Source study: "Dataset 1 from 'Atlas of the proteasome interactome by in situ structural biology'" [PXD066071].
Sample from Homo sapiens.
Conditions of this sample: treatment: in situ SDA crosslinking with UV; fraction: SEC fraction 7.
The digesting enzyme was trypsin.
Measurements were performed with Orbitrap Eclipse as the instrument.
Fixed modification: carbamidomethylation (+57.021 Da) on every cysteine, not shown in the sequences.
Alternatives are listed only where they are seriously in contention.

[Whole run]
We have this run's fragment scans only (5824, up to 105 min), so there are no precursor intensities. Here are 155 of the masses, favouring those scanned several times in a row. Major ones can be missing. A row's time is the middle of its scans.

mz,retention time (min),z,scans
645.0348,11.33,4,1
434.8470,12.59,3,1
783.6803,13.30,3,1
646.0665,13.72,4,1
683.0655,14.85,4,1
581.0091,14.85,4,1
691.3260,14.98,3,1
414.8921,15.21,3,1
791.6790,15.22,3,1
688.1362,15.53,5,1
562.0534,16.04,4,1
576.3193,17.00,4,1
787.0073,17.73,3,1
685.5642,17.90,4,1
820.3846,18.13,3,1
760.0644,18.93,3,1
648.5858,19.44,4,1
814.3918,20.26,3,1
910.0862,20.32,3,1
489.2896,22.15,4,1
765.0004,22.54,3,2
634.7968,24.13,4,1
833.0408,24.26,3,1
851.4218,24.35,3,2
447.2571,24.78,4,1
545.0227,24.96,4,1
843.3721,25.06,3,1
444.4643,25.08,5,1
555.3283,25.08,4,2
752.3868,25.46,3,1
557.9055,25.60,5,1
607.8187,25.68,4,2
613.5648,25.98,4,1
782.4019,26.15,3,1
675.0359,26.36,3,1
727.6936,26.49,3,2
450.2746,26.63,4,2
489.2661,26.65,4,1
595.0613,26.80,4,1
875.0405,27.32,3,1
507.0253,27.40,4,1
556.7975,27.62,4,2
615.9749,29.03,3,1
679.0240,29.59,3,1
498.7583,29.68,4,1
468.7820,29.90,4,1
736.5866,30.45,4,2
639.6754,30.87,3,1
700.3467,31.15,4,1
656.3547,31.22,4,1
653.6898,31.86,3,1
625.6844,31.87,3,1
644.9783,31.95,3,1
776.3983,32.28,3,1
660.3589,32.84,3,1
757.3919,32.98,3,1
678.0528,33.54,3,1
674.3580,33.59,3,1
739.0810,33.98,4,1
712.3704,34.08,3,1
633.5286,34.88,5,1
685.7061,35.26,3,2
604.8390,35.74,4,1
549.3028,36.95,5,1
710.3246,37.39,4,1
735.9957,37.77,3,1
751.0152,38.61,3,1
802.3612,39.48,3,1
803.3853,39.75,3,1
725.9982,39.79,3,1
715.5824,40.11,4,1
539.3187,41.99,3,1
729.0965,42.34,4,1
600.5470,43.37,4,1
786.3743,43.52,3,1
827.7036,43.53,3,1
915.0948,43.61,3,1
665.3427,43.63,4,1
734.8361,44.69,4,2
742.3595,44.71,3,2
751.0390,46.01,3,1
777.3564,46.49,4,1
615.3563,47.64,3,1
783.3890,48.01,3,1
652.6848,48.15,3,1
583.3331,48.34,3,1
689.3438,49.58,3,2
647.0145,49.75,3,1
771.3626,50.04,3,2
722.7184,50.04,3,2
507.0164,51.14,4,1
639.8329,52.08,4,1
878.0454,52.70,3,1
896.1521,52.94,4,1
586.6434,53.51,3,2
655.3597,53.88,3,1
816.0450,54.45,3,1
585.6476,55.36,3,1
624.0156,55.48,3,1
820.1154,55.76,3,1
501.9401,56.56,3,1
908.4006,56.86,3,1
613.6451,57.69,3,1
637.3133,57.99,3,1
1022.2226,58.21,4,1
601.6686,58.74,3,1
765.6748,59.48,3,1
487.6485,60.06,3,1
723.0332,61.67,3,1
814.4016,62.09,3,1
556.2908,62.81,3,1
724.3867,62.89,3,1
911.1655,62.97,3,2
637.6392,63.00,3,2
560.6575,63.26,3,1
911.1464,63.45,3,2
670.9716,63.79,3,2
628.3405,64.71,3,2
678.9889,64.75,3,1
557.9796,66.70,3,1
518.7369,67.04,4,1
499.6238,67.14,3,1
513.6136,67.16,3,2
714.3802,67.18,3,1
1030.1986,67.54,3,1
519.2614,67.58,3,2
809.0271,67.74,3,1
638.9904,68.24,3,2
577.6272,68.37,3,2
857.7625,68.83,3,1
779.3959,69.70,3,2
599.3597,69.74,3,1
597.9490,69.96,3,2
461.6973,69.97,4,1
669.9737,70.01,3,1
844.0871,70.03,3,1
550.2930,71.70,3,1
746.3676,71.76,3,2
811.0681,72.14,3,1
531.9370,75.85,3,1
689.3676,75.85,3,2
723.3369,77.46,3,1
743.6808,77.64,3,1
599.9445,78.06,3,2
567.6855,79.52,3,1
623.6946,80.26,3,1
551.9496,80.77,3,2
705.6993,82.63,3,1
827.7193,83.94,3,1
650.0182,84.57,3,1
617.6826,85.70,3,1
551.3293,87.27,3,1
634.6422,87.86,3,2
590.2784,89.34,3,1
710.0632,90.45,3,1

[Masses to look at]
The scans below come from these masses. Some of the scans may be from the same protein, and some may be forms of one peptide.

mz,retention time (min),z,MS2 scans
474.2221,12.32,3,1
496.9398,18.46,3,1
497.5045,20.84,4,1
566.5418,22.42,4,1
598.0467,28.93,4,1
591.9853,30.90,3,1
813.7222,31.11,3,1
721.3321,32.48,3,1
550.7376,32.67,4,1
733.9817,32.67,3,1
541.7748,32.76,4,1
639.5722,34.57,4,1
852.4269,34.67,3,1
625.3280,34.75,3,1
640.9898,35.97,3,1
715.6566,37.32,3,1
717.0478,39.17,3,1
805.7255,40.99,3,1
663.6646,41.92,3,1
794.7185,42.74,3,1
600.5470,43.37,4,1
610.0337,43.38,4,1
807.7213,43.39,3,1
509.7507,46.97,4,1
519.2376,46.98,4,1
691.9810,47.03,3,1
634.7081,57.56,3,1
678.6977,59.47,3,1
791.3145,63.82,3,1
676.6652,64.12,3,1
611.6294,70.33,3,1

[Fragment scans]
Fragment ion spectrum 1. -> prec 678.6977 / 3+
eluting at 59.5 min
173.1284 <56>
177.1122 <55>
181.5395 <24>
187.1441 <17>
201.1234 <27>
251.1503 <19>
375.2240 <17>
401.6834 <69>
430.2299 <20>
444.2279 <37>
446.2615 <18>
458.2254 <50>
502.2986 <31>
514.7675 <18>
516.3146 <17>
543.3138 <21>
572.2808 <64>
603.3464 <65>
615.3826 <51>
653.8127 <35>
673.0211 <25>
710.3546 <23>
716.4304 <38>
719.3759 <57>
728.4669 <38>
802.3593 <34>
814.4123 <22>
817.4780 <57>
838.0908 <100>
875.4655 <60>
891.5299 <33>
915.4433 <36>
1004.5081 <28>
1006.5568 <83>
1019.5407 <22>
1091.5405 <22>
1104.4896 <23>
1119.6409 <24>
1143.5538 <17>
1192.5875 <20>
Ion assignments: b(2) (251.1503), b(8)++ (401.6834), b(9)++ (458.2254), y(4) (502.2986), b(10)++ (514.7675), b(11)++ (572.2808), y(5) (615.3826), b(12)++ (653.8127), precursor-NH3+++ (673.0211), b(13)++ (710.3546), y(6) (728.4669), b(8) (802.3593), y(7) (891.5299), b(9) (915.4433), y(8) (1006.5568), y(9) (1119.6409), b(11) (1143.5538)
Call: IHANHGGDIIDYLLNQLK, probability 90%

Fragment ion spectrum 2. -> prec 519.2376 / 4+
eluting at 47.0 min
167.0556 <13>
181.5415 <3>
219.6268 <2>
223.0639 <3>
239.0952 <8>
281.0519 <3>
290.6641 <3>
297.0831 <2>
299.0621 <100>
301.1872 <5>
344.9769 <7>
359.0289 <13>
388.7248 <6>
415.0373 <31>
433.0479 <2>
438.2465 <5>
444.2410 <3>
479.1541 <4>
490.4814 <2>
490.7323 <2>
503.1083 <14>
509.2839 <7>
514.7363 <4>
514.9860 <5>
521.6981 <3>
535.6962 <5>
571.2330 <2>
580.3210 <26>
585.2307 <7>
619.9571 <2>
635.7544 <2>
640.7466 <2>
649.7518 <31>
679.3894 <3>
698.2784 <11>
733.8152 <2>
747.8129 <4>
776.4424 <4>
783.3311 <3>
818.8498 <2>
Ion assignments: y(4)++ (219.6268), y(6)++ (290.6641), y(3) (301.1872), y(8)++ (388.7248), y(4) (438.2465), y(9)-H2O++ (444.2410), y(18)++++ (490.4814), y(18)++++ 13C (490.7323), y(5) (509.2839), precursor-H2O++++ (514.7363), precursor-NH3++++ (514.9860), y(6) (580.3210), y(17)+++ (619.9571), y(7) (679.3894), y(8) (776.4424)
Call: DTSEDIEELVEPVAAHGPK and a calcium ion in place of two protons (+37.947 Da), position not fixed by the fragments, probability 40%

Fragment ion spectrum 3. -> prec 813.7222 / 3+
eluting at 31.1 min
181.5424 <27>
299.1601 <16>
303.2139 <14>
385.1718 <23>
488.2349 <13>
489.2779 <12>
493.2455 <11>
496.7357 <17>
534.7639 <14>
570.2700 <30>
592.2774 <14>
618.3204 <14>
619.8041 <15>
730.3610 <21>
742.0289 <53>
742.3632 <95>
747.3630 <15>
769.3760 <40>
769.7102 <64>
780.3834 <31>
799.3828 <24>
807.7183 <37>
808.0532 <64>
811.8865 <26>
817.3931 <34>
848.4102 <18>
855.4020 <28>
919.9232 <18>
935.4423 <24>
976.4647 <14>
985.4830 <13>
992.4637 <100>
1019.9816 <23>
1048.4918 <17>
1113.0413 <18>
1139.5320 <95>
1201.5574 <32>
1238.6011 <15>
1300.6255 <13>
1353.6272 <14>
Ion assignments: nothing assigned
Call: unknown

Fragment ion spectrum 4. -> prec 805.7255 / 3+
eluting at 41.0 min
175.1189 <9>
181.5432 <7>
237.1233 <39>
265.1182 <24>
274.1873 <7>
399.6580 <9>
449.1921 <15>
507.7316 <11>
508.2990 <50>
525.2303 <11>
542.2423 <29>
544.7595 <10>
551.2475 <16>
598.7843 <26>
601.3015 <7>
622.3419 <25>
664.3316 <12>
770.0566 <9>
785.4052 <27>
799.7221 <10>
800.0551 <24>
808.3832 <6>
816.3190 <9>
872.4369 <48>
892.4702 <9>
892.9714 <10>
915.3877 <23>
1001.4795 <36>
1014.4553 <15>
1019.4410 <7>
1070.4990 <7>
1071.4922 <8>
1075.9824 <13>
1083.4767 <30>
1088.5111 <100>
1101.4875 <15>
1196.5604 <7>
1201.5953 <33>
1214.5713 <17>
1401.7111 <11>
Ion assignments: y(1) (175.1189), y(2) (274.1873), y(4) (508.2990), y(9)++ (544.7595), y(10)++ (601.3015), y(5) (622.3419), y(6) (785.4052), precursor-H2O+++ (799.7221), precursor-NH3+++ (800.0551), b(7) (816.3190), y(7) (872.4369), y(16)++ (892.4702), y(16)++ 13C (892.9714), b(8) (915.3877), y(8) (1001.4795), b(9) (1014.4553), y(9)-H2O (1070.4990), b(19)++ (1071.4922), b(10)-H2O (1083.4767), y(9) (1088.5111), b(10) (1101.4875), b(11)-H2O (1196.5604), y(10) (1201.5953), b(11) (1214.5713), y(12) (1401.7111)
Call: TP[+15.9949]EQCPSVVSLLSESYNPHVR, probability 65%

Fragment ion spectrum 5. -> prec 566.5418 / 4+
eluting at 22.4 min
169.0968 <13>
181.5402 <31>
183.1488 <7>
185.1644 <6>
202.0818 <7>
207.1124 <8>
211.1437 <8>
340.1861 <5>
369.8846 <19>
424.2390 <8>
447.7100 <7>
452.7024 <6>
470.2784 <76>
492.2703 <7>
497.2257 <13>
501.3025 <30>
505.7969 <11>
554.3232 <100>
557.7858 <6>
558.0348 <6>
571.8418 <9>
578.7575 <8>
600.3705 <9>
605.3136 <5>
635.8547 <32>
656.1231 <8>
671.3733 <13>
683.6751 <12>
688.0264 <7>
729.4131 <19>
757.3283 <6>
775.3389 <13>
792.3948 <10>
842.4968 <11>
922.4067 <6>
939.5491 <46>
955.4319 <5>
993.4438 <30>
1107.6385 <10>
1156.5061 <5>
Ion assignments: int PA (169.0968), int PL-CO (183.1488), b(2) (202.0818), int PL (211.1437), int PLE (340.1861), y(10)+++ (369.8846), y(11)+++ (424.2390), b(8)-H2O++ (452.7024), y(8)++ (470.2784), b(9)++ (497.2257), y(4) (501.3025), y(9)++ (505.7969), y(10)++ (554.3232), b(10)++ (578.7575), y(5) (600.3705), y(11)++ (635.8547), y(12)++ (671.3733), y(18)+++ (688.0264), y(6) (729.4131), b(7)-H2O (757.3283), b(7) (775.3389), y(7) (842.4968), b(8) (922.4067), y(8) (939.5491), b(9) (993.4438), y(10) (1107.6385), b(10) (1156.5061)
Call: SNCKPSTFAYPAPLEVPKEK, probability 99%

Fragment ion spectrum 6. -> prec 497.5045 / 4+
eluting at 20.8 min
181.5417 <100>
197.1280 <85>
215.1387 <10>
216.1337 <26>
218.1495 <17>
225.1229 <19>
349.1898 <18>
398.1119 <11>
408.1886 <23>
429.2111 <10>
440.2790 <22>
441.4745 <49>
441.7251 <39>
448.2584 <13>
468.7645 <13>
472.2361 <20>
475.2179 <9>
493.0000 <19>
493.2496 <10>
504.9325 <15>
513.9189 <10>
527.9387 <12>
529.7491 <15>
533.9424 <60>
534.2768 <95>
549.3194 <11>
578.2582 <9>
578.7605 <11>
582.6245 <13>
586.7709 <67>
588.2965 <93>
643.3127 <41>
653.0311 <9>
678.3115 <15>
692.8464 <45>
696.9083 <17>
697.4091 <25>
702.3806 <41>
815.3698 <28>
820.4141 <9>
Ion assignments: a(2) (197.1280), int SK (216.1337), y(2) (218.1495), b(2) (225.1229), y(3) (349.1898), y(7)++ (408.1886), y(11)+++ (429.2111), y(15)++++ (441.4745), y(15)++++ 13C (441.7251), y(4) (448.2584), y(8)++ (472.2361), b(4) (475.2179), precursor-H2O++++ (493.0000), precursor-NH3++++ (493.2496), y(13)+++ (504.9325), b(13)+++ (513.9189), y(9)++ (529.7491), y(14)+++ (533.9424), y(14)+++ 13C (534.2768), y(10)-NH3++ (578.2582), y(10)-NH3++ 13C (578.7605), y(10)++ (586.7709), y(15)+++ (588.2965), y(11)++ (643.3127), y(6) (678.3115), y(12)++ (692.8464), b(6) (702.3806), y(7) (815.3698)
Call: [-17.0265]-QLYSKVINDKHDDVMAK, probability 99%

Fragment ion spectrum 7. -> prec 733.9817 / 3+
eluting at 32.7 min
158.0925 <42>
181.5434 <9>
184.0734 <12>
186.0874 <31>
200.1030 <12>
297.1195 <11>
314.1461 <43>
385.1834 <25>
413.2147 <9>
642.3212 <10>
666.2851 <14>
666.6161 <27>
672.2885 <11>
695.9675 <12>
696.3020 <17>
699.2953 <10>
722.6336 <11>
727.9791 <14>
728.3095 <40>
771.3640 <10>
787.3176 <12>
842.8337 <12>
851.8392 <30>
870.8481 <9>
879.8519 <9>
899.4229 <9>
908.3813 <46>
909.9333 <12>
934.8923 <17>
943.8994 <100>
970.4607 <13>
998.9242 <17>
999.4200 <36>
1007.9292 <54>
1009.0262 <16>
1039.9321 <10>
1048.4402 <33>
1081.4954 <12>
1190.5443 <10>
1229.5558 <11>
Ion assignments: a(2) (158.0925), b(2) (186.0874), int AQ (200.1030), b(3)-NH3 (297.1195), b(3) (314.1461), b(4) (385.1834), y(3) (413.2147), y(5) (642.3212), y(17)+++ (672.2885), y(18)+++ (695.9675), y(18)+++ 13C (696.3020), precursor-H2O+++ (727.9791), precursor-NH3+++ (728.3095), y(6) (771.3640), y(13)++ (787.3176), y(14)-H2O++ (842.8337), y(14)++ (851.8392), y(7) (899.4229), y(15)++ (908.3813), y(16)-H2O++ (934.8923), y(16)++ (943.8994), y(8) (970.4607), y(17)-H2O++ (998.9242), y(17)-NH3++ (999.4200), y(17)++ (1007.9292), y(10) (1190.5443)
Call: NAQAIEDMVGYAQETQHEK with a calcium ion in place of two protons (+37.947 Da); the site is not settled, probability 90%

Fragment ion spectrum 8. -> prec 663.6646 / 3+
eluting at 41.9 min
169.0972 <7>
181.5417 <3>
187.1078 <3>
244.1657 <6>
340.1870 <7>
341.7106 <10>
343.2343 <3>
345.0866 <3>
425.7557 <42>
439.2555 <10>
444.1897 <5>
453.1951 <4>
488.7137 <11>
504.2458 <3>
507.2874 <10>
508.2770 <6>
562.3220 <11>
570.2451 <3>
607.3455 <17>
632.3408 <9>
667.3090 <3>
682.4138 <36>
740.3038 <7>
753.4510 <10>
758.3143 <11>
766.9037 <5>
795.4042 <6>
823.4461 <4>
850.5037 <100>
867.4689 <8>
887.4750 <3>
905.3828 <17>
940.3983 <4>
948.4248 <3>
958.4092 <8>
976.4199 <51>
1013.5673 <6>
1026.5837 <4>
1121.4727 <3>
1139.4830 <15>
Ion assignments: int PA (169.0972), y(2) (244.1657), int PLE (340.1870), y(6)++ (341.7106), y(3) (343.2343), b(3) (345.0866), y(8)++ (425.7557), int PLEV (439.2555), b(8)-H2O++ (444.1897), b(8)++ (453.1951), b(9)++ (488.7137), int PSTFA (504.2458), y(9)++ (507.2874), int PAPLE (508.2770), int PAPLEV (607.3455), int PSTFAY (667.3090), y(6) (682.4138), b(7)-H2O (740.3038), y(7) (753.4510), b(7) (758.3143), y(8) (850.5037), b(8) (905.3828), a(9) (948.4248), b(9)-H2O (958.4092), b(9) (976.4199), y(9) (1013.5673), b(10)-H2O (1121.4727), b(10) (1139.4830)
Call: SN[-17.0265]CKPSTFAYPAPLEVPK, probability 70%

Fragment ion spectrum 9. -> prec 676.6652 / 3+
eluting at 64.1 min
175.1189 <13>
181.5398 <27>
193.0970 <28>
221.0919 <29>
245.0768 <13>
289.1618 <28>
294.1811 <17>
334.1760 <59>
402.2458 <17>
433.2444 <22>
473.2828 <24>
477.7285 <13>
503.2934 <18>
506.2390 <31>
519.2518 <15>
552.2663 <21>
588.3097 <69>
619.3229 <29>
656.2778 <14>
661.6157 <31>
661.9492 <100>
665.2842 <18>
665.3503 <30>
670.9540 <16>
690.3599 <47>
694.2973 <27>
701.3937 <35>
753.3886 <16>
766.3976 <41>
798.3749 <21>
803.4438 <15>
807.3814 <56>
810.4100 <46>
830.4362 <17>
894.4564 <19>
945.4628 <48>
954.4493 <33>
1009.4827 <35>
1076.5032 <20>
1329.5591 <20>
Ion assignments: a(2) (193.0970), b(2) (221.0919), y(2) (294.1811), b(3) (334.1760), b(4) (433.2444), y(4) (552.2663), y(5) (665.3503), y(6) (766.3976), y(13)++ (798.3749), y(7) (894.4564), y(8) (1009.4827)
Call: GYLVTQDELDQTLEEFK, probability 99%

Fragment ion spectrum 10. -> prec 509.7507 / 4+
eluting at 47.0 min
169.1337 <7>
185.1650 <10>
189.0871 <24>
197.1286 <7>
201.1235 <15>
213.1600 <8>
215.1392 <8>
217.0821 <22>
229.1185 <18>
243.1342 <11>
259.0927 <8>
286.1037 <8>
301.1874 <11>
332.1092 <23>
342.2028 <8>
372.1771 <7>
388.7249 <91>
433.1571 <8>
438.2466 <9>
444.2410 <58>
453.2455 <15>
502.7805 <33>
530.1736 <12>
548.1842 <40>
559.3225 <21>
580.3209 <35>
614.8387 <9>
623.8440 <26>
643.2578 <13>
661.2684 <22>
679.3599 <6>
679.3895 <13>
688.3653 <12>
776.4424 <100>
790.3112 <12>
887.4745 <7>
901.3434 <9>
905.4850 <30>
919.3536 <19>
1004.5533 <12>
Ion assignments: int PV-CO (169.1337), int LV-CO (185.1650), a(2) (189.0871), int PV (197.1286), int DI-CO (201.1235), int LV (213.1600), int IE-CO (215.1392), b(2) (217.0821), int DI (229.1185), int IE (243.1342), int EE (259.0927), b(3)-H2O (286.1037), y(3) (301.1874), int SED (332.1092), int ELV (342.2028), int IEE (372.1771), y(8)++ (388.7249), b(4) (433.1571), y(4) (438.2466), y(9)-H2O++ (444.2410), y(9)++ (453.2455), y(10)++ (502.7805), b(5)-H2O (530.1736), b(5) (548.1842), y(11)++ (559.3225), y(6) (580.3209), y(12)-H2O++ (614.8387), y(12)++ (623.8440), b(6)-H2O (643.2578), b(6) (661.2684), y(13)-H2O++ (679.3599), y(7) (679.3895), y(13)++ (688.3653), y(8) (776.4424), b(7) (790.3112), y(9)-H2O (887.4745), b(8)-H2O (901.3434), y(9) (905.4850), b(8) (919.3536), y(10) (1004.5533)
Call: DTSEDIEELVEPVAAHGPK, probability 99%

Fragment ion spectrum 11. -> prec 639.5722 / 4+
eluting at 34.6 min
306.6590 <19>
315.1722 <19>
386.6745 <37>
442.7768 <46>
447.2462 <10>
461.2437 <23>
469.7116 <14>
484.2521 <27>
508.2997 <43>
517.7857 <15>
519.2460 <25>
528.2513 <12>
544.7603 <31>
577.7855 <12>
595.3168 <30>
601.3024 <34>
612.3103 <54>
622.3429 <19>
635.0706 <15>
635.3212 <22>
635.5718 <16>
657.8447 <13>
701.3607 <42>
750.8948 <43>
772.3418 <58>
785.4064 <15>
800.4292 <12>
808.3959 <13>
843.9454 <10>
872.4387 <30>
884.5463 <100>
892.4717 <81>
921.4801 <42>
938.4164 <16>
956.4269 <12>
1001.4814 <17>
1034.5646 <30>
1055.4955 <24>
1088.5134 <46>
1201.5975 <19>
Ion assignments: b(5)++ (306.6590), b(6)++ (386.6745), b(8)-H2O++ (469.7116), b(4) (484.2521), y(4) (508.2997), b(9)-H2O++ (519.2460), b(9)++ (528.2513), y(9)++ (544.7603), b(10)++ (577.7855), y(16)+++ (595.3168), y(10)++ (601.3024), b(5) (612.3103), y(5) (622.3429), precursor-H2O++++ (635.0706), precursor-NH3++++ (635.3212), precursor-NH3++++ 13C (635.5718), y(11)++ (657.8447), y(12)++ (701.3607), y(13)++ (750.8948), b(6) (772.3418), y(6) (785.4064), y(14)++ (800.4292), y(15)++ (843.9454), y(7) (872.4387), y(16)++ (892.4717), b(8)-H2O (938.4164), b(8) (956.4269), y(8) (1001.4814), b(9) (1055.4955), y(9) (1088.5134), y(10) (1201.5975)
Call: RTPEQCPSVVSLLSESYNPHVR, probability 99%

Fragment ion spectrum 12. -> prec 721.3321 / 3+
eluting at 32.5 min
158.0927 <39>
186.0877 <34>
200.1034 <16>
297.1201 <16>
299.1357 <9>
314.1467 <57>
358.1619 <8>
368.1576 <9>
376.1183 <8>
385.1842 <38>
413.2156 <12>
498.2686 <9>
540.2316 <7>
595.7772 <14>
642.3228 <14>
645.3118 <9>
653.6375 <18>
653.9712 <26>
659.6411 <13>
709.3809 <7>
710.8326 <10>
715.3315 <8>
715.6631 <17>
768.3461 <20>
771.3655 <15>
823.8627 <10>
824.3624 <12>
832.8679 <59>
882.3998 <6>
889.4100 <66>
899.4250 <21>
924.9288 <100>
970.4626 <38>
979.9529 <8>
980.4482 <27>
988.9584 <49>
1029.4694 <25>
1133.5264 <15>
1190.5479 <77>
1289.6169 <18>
Relative to scan 7, this peptide measures about 37.95 Da lighter. The peaks in common include that scan's b(3), b(4), y(3), y(5), y(6), y(7), y(8) and y(10). Shifted by that mass, divided by the ion's charge: that scan's y(13)++ to 768.3461, y(14)++ to 832.8679, y(15)++ to 889.4100, y(16)++ to 924.9288, y(17)++ to 988.9584.
Ion assignments: a(2) (158.0927), b(2) (186.0877), int AQ (200.1034), b(3)-NH3 (297.1201), b(3) (314.1467), int IED (358.1619), b(4)-NH3 (368.1576), int EDM (376.1183), b(4) (385.1842), y(3) (413.2156), b(5) (498.2686), y(10)++ (595.7772), y(5) (642.3228), y(11)++ (645.3118), y(17)+++ (659.6411), y(12)++ (710.8326), precursor-H2O+++ (715.3315), precursor-NH3+++ (715.6631), y(13)++ (768.3461), y(6) (771.3655), y(14)-H2O++ (823.8627), y(14)-H2O++ 13C (824.3624), y(14)++ (832.8679), y(7)-NH3 (882.3998), y(15)++ (889.4100), y(7) (899.4250), y(16)++ (924.9288), y(8) (970.4626), y(17)-H2O++ (979.9529), y(17)-NH3++ (980.4482), y(17)++ (988.9584), b(10) (1029.4694), y(9) (1133.5264), y(10) (1190.5479), y(11) (1289.6169)
Call: NAQAIEDMVGYAQETQHEK, probability 99%

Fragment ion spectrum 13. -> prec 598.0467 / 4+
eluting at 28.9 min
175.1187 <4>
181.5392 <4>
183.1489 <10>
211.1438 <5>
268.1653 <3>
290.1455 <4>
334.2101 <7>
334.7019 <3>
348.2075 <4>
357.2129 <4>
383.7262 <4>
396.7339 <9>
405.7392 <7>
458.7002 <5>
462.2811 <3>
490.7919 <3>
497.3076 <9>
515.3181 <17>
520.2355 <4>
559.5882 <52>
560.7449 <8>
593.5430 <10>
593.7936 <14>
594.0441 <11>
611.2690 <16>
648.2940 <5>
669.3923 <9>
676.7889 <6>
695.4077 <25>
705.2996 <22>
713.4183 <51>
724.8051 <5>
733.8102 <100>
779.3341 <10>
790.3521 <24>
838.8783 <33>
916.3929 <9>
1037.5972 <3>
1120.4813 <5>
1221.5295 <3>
Ion assignments: y(1) (175.1187), int PL-CO (183.1489), int PL (211.1438), int PLG (268.1653), y(2) (290.1455), b(7)-H2O++ (348.2075), b(7)++ (357.2129), b(8)-H2O++ (396.7339), b(8)++ (405.7392), y(7)++ (458.7002), b(9)++ (462.2811), b(10)++ (490.7919), b(5)-H2O (497.3076), b(5) (515.3181), y(4) (520.2355), y(15)+++ (559.5882), y(9)++ (560.7449), precursor-H2O++++ (593.5430), precursor-NH3++++ (593.7936), precursor-NH3++++ 13C (594.0441), y(10)++ (611.2690), y(5) (648.2940), y(11)++ (676.7889), b(7)-H2O (695.4077), y(12)++ (705.2996), b(7) (713.4183), y(13)-H2O++ (724.8051), y(13)++ (733.8102), y(6) (779.3341), y(14)++ (790.3521), y(15)++ (838.8783), y(7) (916.3929), b(11) (1037.5972), y(9) (1120.4813), y(10) (1221.5295)
Call: KLTATPTPLGGMTGFHMQTEDR, probability 99%

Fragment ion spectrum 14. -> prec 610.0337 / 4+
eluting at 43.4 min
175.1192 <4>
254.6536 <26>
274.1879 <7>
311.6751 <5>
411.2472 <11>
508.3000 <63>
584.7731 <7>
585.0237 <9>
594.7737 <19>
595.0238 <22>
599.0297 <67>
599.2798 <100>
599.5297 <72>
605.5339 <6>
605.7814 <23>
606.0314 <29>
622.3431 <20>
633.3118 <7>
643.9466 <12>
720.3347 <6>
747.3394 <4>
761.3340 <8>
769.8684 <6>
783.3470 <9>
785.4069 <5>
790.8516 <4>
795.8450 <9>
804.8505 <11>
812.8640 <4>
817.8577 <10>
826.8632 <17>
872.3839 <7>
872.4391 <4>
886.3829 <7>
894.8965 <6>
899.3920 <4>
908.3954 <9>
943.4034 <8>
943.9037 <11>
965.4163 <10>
Ion assignments: y(1) (175.1192), y(4)++ (254.6536), y(2) (274.1879), y(5)++ (311.6751), y(3) (411.2472), y(4) (508.3000), y(20)++++ (584.7731), y(20)++++ 13C (585.0237), precursor-H2O++++ (605.5339), precursor-NH3++++ (605.7814), precursor-NH3++++ 13C (606.0314), y(5) (622.3431), y(12)++ (720.3347), y(13)++ (769.8684), y(6) (785.4069), y(7) (872.4391), b(8) (899.3920)
Call: TPEQCPSVVSLLSESYNPHVR, carrying a calcium ion in place of two protons (+37.947 Da) at an undetermined site, probability 40%

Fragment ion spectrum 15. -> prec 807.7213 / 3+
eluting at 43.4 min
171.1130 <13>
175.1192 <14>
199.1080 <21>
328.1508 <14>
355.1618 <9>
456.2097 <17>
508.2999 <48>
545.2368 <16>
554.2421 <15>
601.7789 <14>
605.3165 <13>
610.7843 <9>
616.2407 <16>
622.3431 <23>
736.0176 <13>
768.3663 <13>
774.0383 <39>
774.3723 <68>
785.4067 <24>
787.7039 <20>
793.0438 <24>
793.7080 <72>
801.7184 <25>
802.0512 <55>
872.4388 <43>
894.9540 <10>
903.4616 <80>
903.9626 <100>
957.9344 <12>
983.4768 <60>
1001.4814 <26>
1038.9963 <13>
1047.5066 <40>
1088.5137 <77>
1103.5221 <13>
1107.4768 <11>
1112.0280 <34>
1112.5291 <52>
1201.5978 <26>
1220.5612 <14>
Ion assignments: nothing assigned
Call: unassigned

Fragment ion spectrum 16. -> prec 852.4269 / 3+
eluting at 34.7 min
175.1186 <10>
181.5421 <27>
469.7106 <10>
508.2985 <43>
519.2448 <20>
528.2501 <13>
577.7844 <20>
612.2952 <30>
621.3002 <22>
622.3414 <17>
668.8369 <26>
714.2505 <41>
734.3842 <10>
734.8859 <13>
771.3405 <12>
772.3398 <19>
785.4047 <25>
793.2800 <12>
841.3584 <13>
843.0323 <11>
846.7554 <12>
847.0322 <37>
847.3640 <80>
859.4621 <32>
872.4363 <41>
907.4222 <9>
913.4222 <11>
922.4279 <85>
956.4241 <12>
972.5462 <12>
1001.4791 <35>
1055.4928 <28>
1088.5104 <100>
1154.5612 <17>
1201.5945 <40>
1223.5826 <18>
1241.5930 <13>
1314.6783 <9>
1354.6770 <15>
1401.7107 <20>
The same neutral mass as scan 11, in a different charge state and at about the same time. Recurring here: that scan's b(10)++, y(4), y(5), y(6), y(7), y(8), y(9) and y(10).
Ion assignments: y(1) (175.1186), b(8)-H2O++ (469.7106), y(4) (508.2985), b(9)-H2O++ (519.2448), b(9)++ (528.2501), b(10)++ (577.7844), b(11)-H2O++ (612.2952), b(11)++ (621.3002), y(5) (622.3414), b(12)-H2O++ (668.8369), b(13)++ (734.3842), b(13)++ 13C (734.8859), b(6) (772.3398), y(6) (785.4047), precursor-NH3+++ (846.7554), y(7) (872.4363), b(8) (956.4241), y(8) (1001.4791), b(9) (1055.4928), y(9) (1088.5104), b(10) (1154.5612), y(10) (1201.5945), b(11)-H2O (1223.5826), b(11) (1241.5930), y(11) (1314.6783), b(12) (1354.6770), y(12) (1401.7107)
Call: RTPEQCPSVVSLLSESYNPHVR, probability 99%

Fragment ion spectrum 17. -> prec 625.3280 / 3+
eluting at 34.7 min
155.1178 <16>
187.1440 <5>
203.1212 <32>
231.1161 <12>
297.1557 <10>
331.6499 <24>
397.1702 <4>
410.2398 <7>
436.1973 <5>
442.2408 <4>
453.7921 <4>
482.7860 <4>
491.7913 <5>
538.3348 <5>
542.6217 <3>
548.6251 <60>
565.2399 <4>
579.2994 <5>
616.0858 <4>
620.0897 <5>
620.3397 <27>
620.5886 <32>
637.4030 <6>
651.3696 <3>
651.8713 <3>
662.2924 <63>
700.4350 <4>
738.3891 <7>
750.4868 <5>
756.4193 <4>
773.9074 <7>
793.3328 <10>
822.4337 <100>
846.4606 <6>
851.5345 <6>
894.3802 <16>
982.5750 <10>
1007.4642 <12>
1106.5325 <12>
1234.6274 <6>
Ion assignments: a(2) (203.1212), b(2) (231.1161), int PAQ (297.1557), y(5)++ (331.6499), y(6)++ (397.1702), int PAQL (410.2398), y(3) (436.1973), int PAQLK (538.3348), y(14)+++ (548.6251), y(4) (565.2399), int PAQLKV (637.4030), y(5) (662.2924), y(12)++ (738.3891), y(13)++ (773.9074), y(6) (793.3328), y(14)++ (822.4337), y(7) (894.3802), y(8) (1007.4642), y(9) (1106.5325), y(10) (1234.6274)
Call: VMPAQLKVLTMPETCR, probability 99%

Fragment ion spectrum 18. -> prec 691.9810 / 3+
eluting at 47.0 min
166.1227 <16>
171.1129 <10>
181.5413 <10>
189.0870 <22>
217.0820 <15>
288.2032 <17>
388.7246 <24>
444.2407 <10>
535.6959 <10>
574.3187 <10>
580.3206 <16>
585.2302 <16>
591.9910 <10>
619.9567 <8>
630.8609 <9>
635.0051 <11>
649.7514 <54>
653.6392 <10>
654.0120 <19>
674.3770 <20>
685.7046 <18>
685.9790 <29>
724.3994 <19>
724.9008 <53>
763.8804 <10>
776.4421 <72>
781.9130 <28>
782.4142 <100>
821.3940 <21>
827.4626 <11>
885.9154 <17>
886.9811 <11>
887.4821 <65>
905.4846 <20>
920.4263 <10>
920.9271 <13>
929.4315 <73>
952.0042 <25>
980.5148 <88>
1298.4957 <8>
Ion assignments: int VA (171.1129), a(2) (189.0870), b(2) (217.0820), y(8)++ (388.7246), y(9)-H2O++ (444.2407), y(6) (580.3206), y(17)+++ (619.9567), y(18)+++ (653.6392), precursor-H2O+++ (685.9790), y(14)++ (763.8804), y(8) (776.4421), y(15)++ (821.3940), y(16)++ (885.9154), y(9)-H2O (887.4821), y(9) (905.4846), y(17)-H2O++ (920.4263), y(17)-H2O++ 13C (920.9271), y(17)++ (929.4315), b(11) (1298.4957)
Call: DTSEDIEELVEPVAAHGPK with a calcium ion in place of two protons (+37.947 Da); the site is not settled, probability 40%

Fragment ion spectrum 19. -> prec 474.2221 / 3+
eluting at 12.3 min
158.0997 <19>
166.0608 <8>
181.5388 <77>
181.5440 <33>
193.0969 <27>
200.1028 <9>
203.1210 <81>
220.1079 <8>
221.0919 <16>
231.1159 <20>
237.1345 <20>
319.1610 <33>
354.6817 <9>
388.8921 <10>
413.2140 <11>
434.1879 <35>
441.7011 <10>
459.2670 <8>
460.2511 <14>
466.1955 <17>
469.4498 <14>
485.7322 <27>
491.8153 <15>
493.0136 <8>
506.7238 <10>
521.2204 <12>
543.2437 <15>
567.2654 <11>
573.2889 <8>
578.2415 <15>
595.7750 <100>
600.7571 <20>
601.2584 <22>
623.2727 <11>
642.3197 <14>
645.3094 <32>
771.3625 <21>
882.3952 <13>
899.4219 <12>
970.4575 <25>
Against scan 12, this peptide measures about 741.33 Da lighter. Shared peaks include that scan's y(3), y(5), y(6), y(7), y(8), y(10)++ and y(11)++.
Ion assignments: int GY-CO (193.0969), int AQ (200.1028), a(2) (203.1210), int GY (221.0919), b(2) (231.1159), y(3) (413.2140), y(7)-NH3++ (441.7011), y(8)++ (485.7322), y(9)++ (567.2654), y(10)++ (595.7750), y(5) (642.3197), y(11)++ (645.3094), y(6) (771.3625), y(7)-NH3 (882.3952), y(7) (899.4219), y(8) (970.4575)
Call: MVGYAQETQHEK, probability 99%

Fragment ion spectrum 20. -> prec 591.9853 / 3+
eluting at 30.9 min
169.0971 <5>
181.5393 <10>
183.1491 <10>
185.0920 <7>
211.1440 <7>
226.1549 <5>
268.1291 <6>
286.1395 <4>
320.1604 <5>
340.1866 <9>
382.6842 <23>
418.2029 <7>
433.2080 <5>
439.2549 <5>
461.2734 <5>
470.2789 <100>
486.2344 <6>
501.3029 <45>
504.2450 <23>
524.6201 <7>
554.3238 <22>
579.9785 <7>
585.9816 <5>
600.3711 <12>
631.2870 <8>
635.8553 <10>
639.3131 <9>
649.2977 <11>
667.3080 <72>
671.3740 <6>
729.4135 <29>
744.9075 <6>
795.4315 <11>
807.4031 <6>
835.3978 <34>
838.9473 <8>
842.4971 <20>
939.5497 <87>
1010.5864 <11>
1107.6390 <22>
Against scan 5, this peptide measures about 489.20 Da lighter. Shared peaks include scan 5's y(6), y(7), y(8), y(8)++, y(10), y(10)++, y(11)++ and y(12)++. Moved by the same mass: scan 5's b(7) to 286.1395 (b(3) here), b(8) to 433.2080 (b(4) here), b(9) to 504.2450 (b(5) here), b(10) to 667.3080 (b(6) here).
Ion assignments: int PA (169.0971), int PL-CO (183.1491), b(2) (185.0920), int PL (211.1440), int PK (226.1549), b(3)-H2O (268.1291), b(3) (286.1395), int TFA (320.1604), int PLE (340.1866), b(4) (433.2080), int PLEV (439.2549), y(8)-H2O++ (461.2734), y(8)++ (470.2789), b(5)-H2O (486.2344), y(4) (501.3029), b(5) (504.2450), y(10)++ (554.3238), precursor-H2O+++ (585.9816), y(5) (600.3711), y(11)++ (635.8553), a(6) (639.3131), b(6)-H2O (649.2977), b(6) (667.3080), y(12)++ (671.3740), y(6) (729.4135), y(13)++ (744.9075), y(14)++ (795.4315), a(8) (807.4031), b(8) (835.3978), y(15)++ (838.9473), y(7) (842.4971), y(8) (939.5497), y(9) (1010.5864), y(10) (1107.6390)
Call: PSTFAYPAPLEVPKEK, probability 99%

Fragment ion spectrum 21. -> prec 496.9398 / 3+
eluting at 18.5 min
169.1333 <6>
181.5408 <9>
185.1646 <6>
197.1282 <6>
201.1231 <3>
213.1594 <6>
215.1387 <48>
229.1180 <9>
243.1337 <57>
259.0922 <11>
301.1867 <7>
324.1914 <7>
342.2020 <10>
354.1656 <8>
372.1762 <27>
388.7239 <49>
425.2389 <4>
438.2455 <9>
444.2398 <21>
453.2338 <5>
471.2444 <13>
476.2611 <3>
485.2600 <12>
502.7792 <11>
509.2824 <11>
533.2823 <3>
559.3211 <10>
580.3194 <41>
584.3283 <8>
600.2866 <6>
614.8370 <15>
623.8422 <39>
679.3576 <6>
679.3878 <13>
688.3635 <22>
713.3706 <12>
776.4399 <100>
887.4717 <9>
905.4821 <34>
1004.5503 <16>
Against scan 10, this peptide measures about 547.18 Da lighter. Recurring here: that scan's y(8), y(8)++, y(9), y(10), y(10)++, y(11)++, y(12)++ and y(13)++. Moved by the same mass: scan 10's b(7) to 243.1337 (b(2) here), b(8) to 372.1762 (b(3) here).
Ion assignments: int PV-CO (169.1333), int LV-CO (185.1646), int PV (197.1282), int VE-CO (201.1231), int LV (213.1594), a(2) (215.1387), int VE (229.1180), b(2) (243.1337), int EE (259.0922), y(3) (301.1867), int ELV-H2O (324.1914), int ELV (342.2020), b(3)-H2O (354.1656), b(3) (372.1762), y(8)++ (388.7239), int VEPV (425.2389), y(4) (438.2455), y(9)-H2O++ (444.2398), int EELV (471.2444), int PVAAH (476.2611), b(4) (485.2600), y(10)++ (502.7792), y(5) (509.2824), int PVAAHG (533.2823), y(11)++ (559.3211), y(6) (580.3194), b(5) (584.3283), y(12)-H2O++ (614.8370), y(12)++ (623.8422), y(13)-H2O++ (679.3576), y(7) (679.3878), y(13)++ (688.3635), b(6) (713.3706), y(8) (776.4399), y(9)-H2O (887.4717), y(9) (905.4821), y(10) (1004.5503)
Call: IEELVEPVAAHGPK, probability 99%

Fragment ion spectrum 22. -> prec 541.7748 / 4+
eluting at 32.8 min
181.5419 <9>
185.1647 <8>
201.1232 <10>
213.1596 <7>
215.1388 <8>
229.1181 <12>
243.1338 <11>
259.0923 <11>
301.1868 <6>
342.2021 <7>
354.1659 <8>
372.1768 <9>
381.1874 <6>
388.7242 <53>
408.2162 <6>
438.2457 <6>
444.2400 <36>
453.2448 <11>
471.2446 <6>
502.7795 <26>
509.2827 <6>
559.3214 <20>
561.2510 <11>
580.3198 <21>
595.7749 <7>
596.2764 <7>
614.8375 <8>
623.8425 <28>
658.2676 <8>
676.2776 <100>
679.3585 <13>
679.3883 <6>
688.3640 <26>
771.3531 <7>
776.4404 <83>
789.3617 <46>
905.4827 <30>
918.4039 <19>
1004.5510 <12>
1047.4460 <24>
Compared with scan 10, the neutral mass is about 128.10 Da heavier. The peaks in common include that scan's y(8)++, y(9), y(9)++, y(10), y(10)++, y(11)++, y(12)++ and y(13)++. Moved by the same mass: scan 10's b(4) to 561.2510 (b(5) here), b(5) to 676.2776 (b(6) here), b(6) to 789.3617 (b(7) here), b(7) to 918.4039 (b(8) here), b(8) to 1047.4460 (b(9) here).
Ion assignments: int LV-CO (185.1647), int DI-CO (201.1232), int LV (213.1596), int IE-CO (215.1388), int DI (229.1181), int IE (243.1338), int EE (259.0923), y(3) (301.1868), int ELV (342.2021), int IEE-H2O (354.1659), int IEE (372.1768), y(8)++ (388.7242), y(4) (438.2457), y(9)-H2O++ (444.2400), y(9)++ (453.2448), int EELV (471.2446), y(10)++ (502.7795), y(5) (509.2827), y(11)++ (559.3214), b(5) (561.2510), y(6) (580.3198), y(12)-H2O++ (614.8375), y(12)++ (623.8425), b(6)-H2O (658.2676), b(6) (676.2776), y(13)-H2O++ (679.3585), y(7) (679.3883), y(13)++ (688.3640), b(7)-H2O (771.3531), y(8) (776.4404), b(7) (789.3617), y(9) (905.4827), b(8) (918.4039), y(10) (1004.5510), b(9) (1047.4460)
Call: KDTSEDIEELVEPVAAHGPK, probability 99%

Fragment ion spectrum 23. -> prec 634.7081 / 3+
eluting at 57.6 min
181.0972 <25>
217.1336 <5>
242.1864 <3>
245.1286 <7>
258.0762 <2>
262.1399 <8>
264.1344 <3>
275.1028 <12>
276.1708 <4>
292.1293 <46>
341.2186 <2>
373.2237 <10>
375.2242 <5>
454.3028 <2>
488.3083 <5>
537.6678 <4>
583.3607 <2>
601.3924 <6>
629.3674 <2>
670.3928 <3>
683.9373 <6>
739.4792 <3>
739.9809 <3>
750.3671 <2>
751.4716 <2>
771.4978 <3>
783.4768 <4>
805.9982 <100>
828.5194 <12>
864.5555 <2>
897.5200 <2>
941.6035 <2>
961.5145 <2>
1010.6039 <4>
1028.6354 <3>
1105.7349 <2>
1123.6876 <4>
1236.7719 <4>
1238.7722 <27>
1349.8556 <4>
Ion assignments: int PF-CO (217.1336), int LK (242.1864), int PF (245.1286), y(2) (262.1399), a(2) (264.1344), b(2)-NH3 (275.1028), int FK (276.1708), b(2) (292.1293), int IGGI (341.2186), int PFK (373.2237), y(3) (375.2242), y(4) (488.3083), y(15)+++ (537.6678), int PFKPL (583.3607), y(5) (601.3924), int PFKPLS (670.3928), y(13)++ (683.9373), y(7) (771.4978), y(15)++ (805.9982), y(8) (828.5194), y(9) (941.6035), b(8) (961.5145), y(10) (1028.6354), y(12) (1238.7722)
Call: YQPFKPLSIGGIIILKD, probability 99%

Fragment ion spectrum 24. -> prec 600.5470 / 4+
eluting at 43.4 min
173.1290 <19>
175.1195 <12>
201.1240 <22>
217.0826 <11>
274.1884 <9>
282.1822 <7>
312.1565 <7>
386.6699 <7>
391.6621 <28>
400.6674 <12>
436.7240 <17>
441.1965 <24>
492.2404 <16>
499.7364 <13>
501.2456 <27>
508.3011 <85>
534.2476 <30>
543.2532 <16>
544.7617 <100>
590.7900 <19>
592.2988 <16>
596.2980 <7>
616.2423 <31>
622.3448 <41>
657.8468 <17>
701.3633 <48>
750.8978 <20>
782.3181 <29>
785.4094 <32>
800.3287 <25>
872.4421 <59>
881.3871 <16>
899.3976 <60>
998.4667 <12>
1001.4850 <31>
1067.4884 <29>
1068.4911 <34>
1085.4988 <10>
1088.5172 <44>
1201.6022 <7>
Compared with scan 16, the neutral mass is about 156.10 Da lighter. Shared peaks include scan 16's y(1), y(4), y(5), y(6), y(7), y(8), y(9) and y(10). Moved by the same mass: that scan's b(6) to 616.2423 (b(5) here), b(8) to 800.3287 (b(7) here), b(9) to 899.3976 (b(8) here), b(10) to 998.4667 (b(9) here), b(11) to 1085.4988 (b(10) here).
Ion assignments: int SL-CO (173.1290), y(1) (175.1195), int SL (201.1240), int SE (217.0826), y(2) (274.1884), y(7)++ (436.7240), y(8)-H2O++ (492.2404), y(8)++ (501.2456), y(4) (508.3011), y(9)++ (544.7617), y(10)-H2O++ (592.2988), precursor-NH3++++ (596.2980), b(5) (616.2423), y(5) (622.3448), y(11)++ (657.8468), y(12)++ (701.3633), y(13)++ (750.8978), b(7)-H2O (782.3181), y(6) (785.4094), b(7) (800.3287), y(7) (872.4421), b(8)-H2O (881.3871), b(8) (899.3976), b(9) (998.4667), y(8) (1001.4850), b(10)-H2O (1067.4884), b(10)-H2O 13C (1068.4911), b(10) (1085.4988), y(9) (1088.5172), y(10) (1201.6022)
Call: TPEQCPSVVSLLSESYNPHVR, probability 90%; alternatively PTEQCPSVVSLLSESYNPHVR, probability 10%

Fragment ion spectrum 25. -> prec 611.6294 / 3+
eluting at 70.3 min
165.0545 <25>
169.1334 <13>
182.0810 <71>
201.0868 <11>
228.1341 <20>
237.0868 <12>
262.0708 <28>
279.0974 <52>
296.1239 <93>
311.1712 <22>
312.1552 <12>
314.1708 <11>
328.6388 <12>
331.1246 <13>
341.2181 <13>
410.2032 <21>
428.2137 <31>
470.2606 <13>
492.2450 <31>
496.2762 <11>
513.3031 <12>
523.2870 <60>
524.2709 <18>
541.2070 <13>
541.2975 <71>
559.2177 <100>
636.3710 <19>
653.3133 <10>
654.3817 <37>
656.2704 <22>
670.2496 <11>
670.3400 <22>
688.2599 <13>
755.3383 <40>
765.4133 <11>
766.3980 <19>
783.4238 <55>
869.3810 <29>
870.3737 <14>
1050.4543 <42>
Ion assignments: y(1) (182.0810), b(2) (201.0868), int IN (228.1341), y(2)-NH3 (279.0974), y(2) (296.1239), int PVN (311.1712), int DPV (312.1552), b(3) (314.1708), int TND (331.1246), int INL (341.2181), b(4)-H2O (410.2032), b(4) (428.2137), int NLLE (470.2606), y(4) (492.2450), a(5) (513.3031), b(5)-H2O (523.2870), b(5)-NH3 (524.2709), b(5) (541.2975), int PMTND (559.2177), b(6)-H2O (636.3710), b(6) (654.3817), int PMTNDP (656.2704), b(7)-H2O (765.4133), b(7)-NH3 (766.3980), b(7) (783.4238), y(9) (1050.4543)
Call: EAINLLEPMTNDPVNY, probability 99%

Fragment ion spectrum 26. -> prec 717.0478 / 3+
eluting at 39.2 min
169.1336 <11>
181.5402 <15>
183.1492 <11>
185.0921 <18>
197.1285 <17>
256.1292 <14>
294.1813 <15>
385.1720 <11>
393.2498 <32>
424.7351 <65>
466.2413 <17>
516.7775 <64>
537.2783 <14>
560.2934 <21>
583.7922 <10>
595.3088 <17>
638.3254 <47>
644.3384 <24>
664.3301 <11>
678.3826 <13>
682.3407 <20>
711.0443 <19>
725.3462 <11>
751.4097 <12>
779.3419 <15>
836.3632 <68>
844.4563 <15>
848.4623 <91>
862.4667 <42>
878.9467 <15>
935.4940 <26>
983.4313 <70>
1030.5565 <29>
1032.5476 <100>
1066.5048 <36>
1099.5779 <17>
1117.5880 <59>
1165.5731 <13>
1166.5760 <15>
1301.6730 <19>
Ion assignments: a(2) (169.1336), int SP (185.0921), b(2) (197.1285), int SPA (256.1292), b(3) (294.1813), b(4) (393.2498), y(8)++ (424.7351), y(4) (466.2413), y(10)++ (516.7775), y(5) (537.2783), y(11)++ (560.2934), y(6) (638.3254), y(13)++ (644.3384), b(7) (678.3826), precursor-H2O+++ (711.0443), y(7) (751.4097), b(9)-H2O (844.4563), y(8) (848.4623), b(9) (862.4667), y(18)++ (878.9467), y(9) (935.4940), b(11) (1030.5565), y(10) (1032.5476), b(12)-H2O (1099.5779), b(12) (1117.5880), b(14) (1301.6730)
Call: VPPVPTSPSPASPSPITAGSFR, probability 90%; alternatively PVPVPTSPSPASPSPITAGSFR, probability 5%

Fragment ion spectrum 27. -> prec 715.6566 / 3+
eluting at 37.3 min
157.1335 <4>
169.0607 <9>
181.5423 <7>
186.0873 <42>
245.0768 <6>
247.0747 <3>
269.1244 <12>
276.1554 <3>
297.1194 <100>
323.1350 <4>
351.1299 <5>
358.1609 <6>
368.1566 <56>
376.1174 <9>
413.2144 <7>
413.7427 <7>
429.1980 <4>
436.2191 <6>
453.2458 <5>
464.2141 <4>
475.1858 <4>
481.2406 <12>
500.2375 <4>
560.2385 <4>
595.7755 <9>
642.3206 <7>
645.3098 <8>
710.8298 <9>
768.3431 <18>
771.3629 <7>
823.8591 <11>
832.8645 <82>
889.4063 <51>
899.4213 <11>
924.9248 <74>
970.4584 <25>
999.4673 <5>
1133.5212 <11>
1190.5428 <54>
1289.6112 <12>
Compared with scan 12, this peptide measures about 17.03 Da lighter. The peaks in common include scan 12's y(10)++, y(11), y(11)++, y(12)++, y(13)++, y(14)++, y(15)++ and y(16)++. Shifted by that mass: scan 12's b(3) to 297.1194, b(4) to 368.1566, b(5) to 481.2406.
Ion assignments: b(2)-NH3 (169.0607), b(2) (186.0873), int ED (245.0768), int DM (247.0747), a(3) (269.1244), y(2) (276.1554), b(3) (297.1194), b(4)-NH3 (351.1299), int IED (358.1609), b(4) (368.1566), int EDM (376.1174), y(3) (413.2144), int AIED (429.1980), a(5) (453.2458), b(5)-NH3 (464.2141), int EDMV (475.1858), b(5) (481.2406), y(10)++ (595.7755), y(5) (642.3206), y(11)++ (645.3098), y(12)++ (710.8298), y(13)++ (768.3431), y(6) (771.3629), y(14)-H2O++ (823.8591), y(14)++ (832.8645), y(15)++ (889.4063), y(7) (899.4213), y(16)++ (924.9248), y(8) (970.4584), y(9) (1133.5212), y(10) (1190.5428), y(11) (1289.6112)
Call: NAQ[-17.0265]AIEDMVGYAQETQHEK, probability 55%; alternatively N[-17.0265]AQAIEDMVGYAQETQHEK, probability 20%

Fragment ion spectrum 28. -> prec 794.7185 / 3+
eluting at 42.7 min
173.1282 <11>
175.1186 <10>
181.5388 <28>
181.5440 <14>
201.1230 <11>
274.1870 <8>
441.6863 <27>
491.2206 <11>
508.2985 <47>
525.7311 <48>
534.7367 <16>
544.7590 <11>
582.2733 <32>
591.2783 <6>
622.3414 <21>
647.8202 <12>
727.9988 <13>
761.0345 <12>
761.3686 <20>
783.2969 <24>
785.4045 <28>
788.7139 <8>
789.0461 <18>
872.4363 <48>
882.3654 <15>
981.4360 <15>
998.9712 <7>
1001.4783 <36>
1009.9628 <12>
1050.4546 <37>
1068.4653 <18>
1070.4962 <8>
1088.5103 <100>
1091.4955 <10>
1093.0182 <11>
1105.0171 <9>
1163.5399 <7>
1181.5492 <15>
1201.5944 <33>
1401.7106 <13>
Compared with scan 24, this peptide measures about 17.03 Da lighter. The peaks in common include that scan's y(4), y(5), y(6), y(7), y(8), y(9), y(9)++ and y(10). Moved by the same mass: scan 24's b(7) to 783.2969, b(8) to 882.3654, b(9) to 981.4360, b(10) to 1068.4653.
Ion assignments: int SL-CO (173.1282), y(1) (175.1186), int SL (201.1230), y(2) (274.1870), y(4) (508.2985), y(9)++ (544.7590), y(5) (622.3414), y(20)+++ (761.0345), y(20)+++ 13C (761.3686), b(7) (783.2969), y(6) (785.4045), precursor-H2O+++ (788.7139), precursor-NH3+++ (789.0461), y(7) (872.4363), b(8) (882.3654), b(9) (981.4360), y(8) (1001.4783), b(10)-H2O (1050.4546), b(10) (1068.4653), y(9)-H2O (1070.4962), y(9) (1088.5103), b(11)-H2O (1163.5399), b(11) (1181.5492), y(10) (1201.5944), y(12) (1401.7106)
Call: TPEQ[-17.0265]CPSVVSLLSESYNPHVR, probability 55%; alternatively PTEQ[-17.0265]CPSVVSLLSESYNPHVR, probability 10%

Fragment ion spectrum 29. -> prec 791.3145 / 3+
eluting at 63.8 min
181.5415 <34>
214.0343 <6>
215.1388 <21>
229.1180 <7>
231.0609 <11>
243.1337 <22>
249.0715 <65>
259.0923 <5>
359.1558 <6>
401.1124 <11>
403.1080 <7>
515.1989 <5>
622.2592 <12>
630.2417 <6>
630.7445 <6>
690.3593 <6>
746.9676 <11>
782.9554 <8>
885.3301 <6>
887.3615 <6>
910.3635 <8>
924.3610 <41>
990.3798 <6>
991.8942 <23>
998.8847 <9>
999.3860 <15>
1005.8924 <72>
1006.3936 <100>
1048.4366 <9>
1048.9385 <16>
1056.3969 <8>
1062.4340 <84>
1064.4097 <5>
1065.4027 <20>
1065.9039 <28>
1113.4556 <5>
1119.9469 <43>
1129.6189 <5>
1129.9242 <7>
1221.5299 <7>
Ion assignments: a(2) (215.1388), y(2)-H2O (231.0609), b(2) (243.1337), y(2) (249.0715), b(7) (887.3615), b(9) (1113.4556)
Call: IEEEEQEPEPPEPFEYIDD + a calcium ion in place of two protons (+37.947 Da) (site open), probability 40%

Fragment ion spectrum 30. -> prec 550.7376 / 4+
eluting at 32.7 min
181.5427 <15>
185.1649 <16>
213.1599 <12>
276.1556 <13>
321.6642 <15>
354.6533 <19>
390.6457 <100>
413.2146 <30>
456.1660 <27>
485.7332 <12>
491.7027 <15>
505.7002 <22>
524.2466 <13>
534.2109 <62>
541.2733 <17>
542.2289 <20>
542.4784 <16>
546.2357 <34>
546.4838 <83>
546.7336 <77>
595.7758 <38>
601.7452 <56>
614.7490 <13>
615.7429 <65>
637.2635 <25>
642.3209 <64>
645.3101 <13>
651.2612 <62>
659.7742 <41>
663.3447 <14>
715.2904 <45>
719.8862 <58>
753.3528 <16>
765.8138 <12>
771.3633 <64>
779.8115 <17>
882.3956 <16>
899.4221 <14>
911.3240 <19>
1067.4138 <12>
The same neutral mass as scan 7, at another charge and at about the same time. A modification may sit on another residue here, which would move the fragments between the two sites. Shared peaks include scan 7's y(3), y(5), y(6) and y(7).
Ion assignments: y(2) (276.1556), y(5)++ (321.6642), y(3) (413.2146), y(8)++ (485.7332), y(4)-NH3 (524.2466), y(4) (541.2733), precursor-H2O++++ (546.2357), precursor-NH3++++ (546.4838), precursor-NH3++++ 13C (546.7336), y(10)++ (595.7758), y(5) (642.3209), y(11)++ (645.3101), y(6)-H2O (753.3528), y(6) (771.3633), y(7)-NH3 (882.3956), y(7) (899.4221), b(8) (911.3240), b(10) (1067.4138)
Call: NAQAIEDMVGYAQETQHEK with a calcium ion in place of two protons (+37.947 Da) (unlocalised), probability 90%

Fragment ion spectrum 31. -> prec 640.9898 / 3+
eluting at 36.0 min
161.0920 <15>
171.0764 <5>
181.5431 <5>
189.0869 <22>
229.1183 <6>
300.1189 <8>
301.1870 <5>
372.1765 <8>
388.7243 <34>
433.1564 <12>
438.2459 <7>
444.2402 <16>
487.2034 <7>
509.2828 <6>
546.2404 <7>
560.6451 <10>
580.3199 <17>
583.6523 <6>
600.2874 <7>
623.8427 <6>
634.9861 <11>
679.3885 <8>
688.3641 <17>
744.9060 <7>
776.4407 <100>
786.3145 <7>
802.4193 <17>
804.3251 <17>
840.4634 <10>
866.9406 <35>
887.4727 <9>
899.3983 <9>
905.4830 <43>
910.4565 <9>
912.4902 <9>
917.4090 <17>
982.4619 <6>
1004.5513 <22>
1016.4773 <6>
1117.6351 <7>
Against scan 10, the neutral mass is about 115.03 Da lighter. The peaks in common include that scan's y(6), y(7), y(8), y(8)++, y(9), y(10), y(12)++ and y(13)++. Moved by the same mass: scan 10's b(5) to 433.1564 (b(4) here), b(6) to 546.2404 (b(5) here), b(8) to 804.3251 (b(7) here).
Ion assignments: a(2) (161.0920), b(2)-H2O (171.0764), b(2) (189.0869), int DI (229.1183), b(3)-H2O (300.1189), y(3) (301.1870), int IEE (372.1765), y(8)++ (388.7243), b(4) (433.1564), y(4) (438.2459), y(9)-H2O++ (444.2402), int EDIE (487.2034), y(5) (509.2828), b(5) (546.2404), y(6) (580.3199), y(12)++ (623.8427), precursor-H2O+++ (634.9861), y(7) (679.3885), y(13)++ (688.3641), y(14)++ (744.9060), y(8) (776.4407), b(7)-H2O (786.3145), y(15)++ (802.4193), b(7) (804.3251), y(16)++ (866.9406), y(9)-H2O (887.4727), b(8)-H2O (899.3983), y(9) (905.4830), y(17)++ (910.4565), b(8) (917.4090), y(10) (1004.5513), b(9) (1016.4773), y(11) (1117.6351)
Call: TSEDIEELVEPVAAHGPK, probability 99%

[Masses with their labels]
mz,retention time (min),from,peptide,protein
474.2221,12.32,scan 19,MVGYAQETQHEK,PSMD1
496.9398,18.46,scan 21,IEELVEPVAAHGPK,PSMD1
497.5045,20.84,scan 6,[-17.0265]-QLYSKVINDKHDDVMAK,PSMD1
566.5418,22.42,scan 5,SNCKPSTFAYPAPLEVPKEK,PSMD1
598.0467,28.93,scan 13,KLTATPTPLGGMTGFHMQTEDR,SF3B1
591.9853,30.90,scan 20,PSTFAYPAPLEVPKEK,PSMD1
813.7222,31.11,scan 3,unknown,-
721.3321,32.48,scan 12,NAQAIEDMVGYAQETQHEK,PSMD1
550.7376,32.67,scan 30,NAQAIEDMVGYAQETQHEK with a calcium ion in place of two protons (+37.947 Da); the site is not settled,PSMD1
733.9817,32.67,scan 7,NAQAIEDMVGYAQETQHEK + a calcium ion in place of two protons (+37.947 Da) (site open),PSMD1
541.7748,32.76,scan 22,KDTSEDIEELVEPVAAHGPK,PSMD1
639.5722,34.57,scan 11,RTPEQCPSVVSLLSESYNPHVR,PSMD1
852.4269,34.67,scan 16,RTPEQCPSVVSLLSESYNPHVR,PSMD1
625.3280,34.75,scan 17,VMPAQLKVLTMPETCR,PSMD1
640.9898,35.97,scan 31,TSEDIEELVEPVAAHGPK,PSMD1
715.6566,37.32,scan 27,NAQ[-17.0265]AIEDMVGYAQETQHEK (uncertain),"PSMD1, if the peptide is right"
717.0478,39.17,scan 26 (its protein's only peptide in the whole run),VPPVPTSPSPASPSPITAGSFR,MIDN (rests on one peptide)
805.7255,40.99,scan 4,TP[+15.9949]EQCPSVVSLLSESYNPHVR (uncertain),"PSMD1, if the peptide is right"
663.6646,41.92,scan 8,SN[-17.0265]CKPSTFAYPAPLEVPK (uncertain),"PSMD1, if the peptide is right"
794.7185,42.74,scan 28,TPEQ[-17.0265]CPSVVSLLSESYNPHVR (uncertain),"PSMD1, if the peptide is right"
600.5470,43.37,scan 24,TPEQCPSVVSLLSESYNPHVR,PSMD1
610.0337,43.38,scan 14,"TPEQCPSVVSLLSESYNPHVR, carrying a calcium ion in place of two protons (+37.947 Da) at an undetermined site (only a guess)","PSMD1, if the peptide is right"
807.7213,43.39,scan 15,unknown,-
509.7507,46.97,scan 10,DTSEDIEELVEPVAAHGPK,PSMD1
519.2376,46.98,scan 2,DTSEDIEELVEPVAAHGPK with a calcium ion in place of two protons (+37.947 Da) (unlocalised) (only a guess),"PSMD1, if the peptide is right"
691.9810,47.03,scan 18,"DTSEDIEELVEPVAAHGPK, carrying a calcium ion in place of two protons (+37.947 Da) at an undetermined site (only a guess)","PSMD1, if the peptide is right"
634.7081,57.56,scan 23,YQPFKPLSIGGIIILKD,PSMD1
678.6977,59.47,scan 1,IHANHGGDIIDYLLNQLK,PSMD1
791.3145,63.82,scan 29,"IEEEEQEPEPPEPFEYIDD plus a calcium ion in place of two protons (+37.947 Da), site not determined (only a guess)","PSMD1, if the peptide is right"
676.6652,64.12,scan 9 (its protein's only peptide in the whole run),GYLVTQDELDQTLEEFK,POLR2E (rests on one peptide)
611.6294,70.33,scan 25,EAINLLEPMTNDPVNY,PSMD1

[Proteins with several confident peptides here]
- Scans 1, 5, 6, 7, 10, 11, 12, 16, 17, 19, 20, 21, 22, 23, 24, 25, 30 and 31: 15 peptides of 26S proteasome non-ATPase regulatory subunit 1 (PSMD1, Q99460). These scans cover residues 449-466, 525-543, 628-649, 667-682, 711-727, 804-823 and 884-934 of its 953 residues. Scans 2, 4, 8, 14, 18, 27, 28 and 29 may belong here too.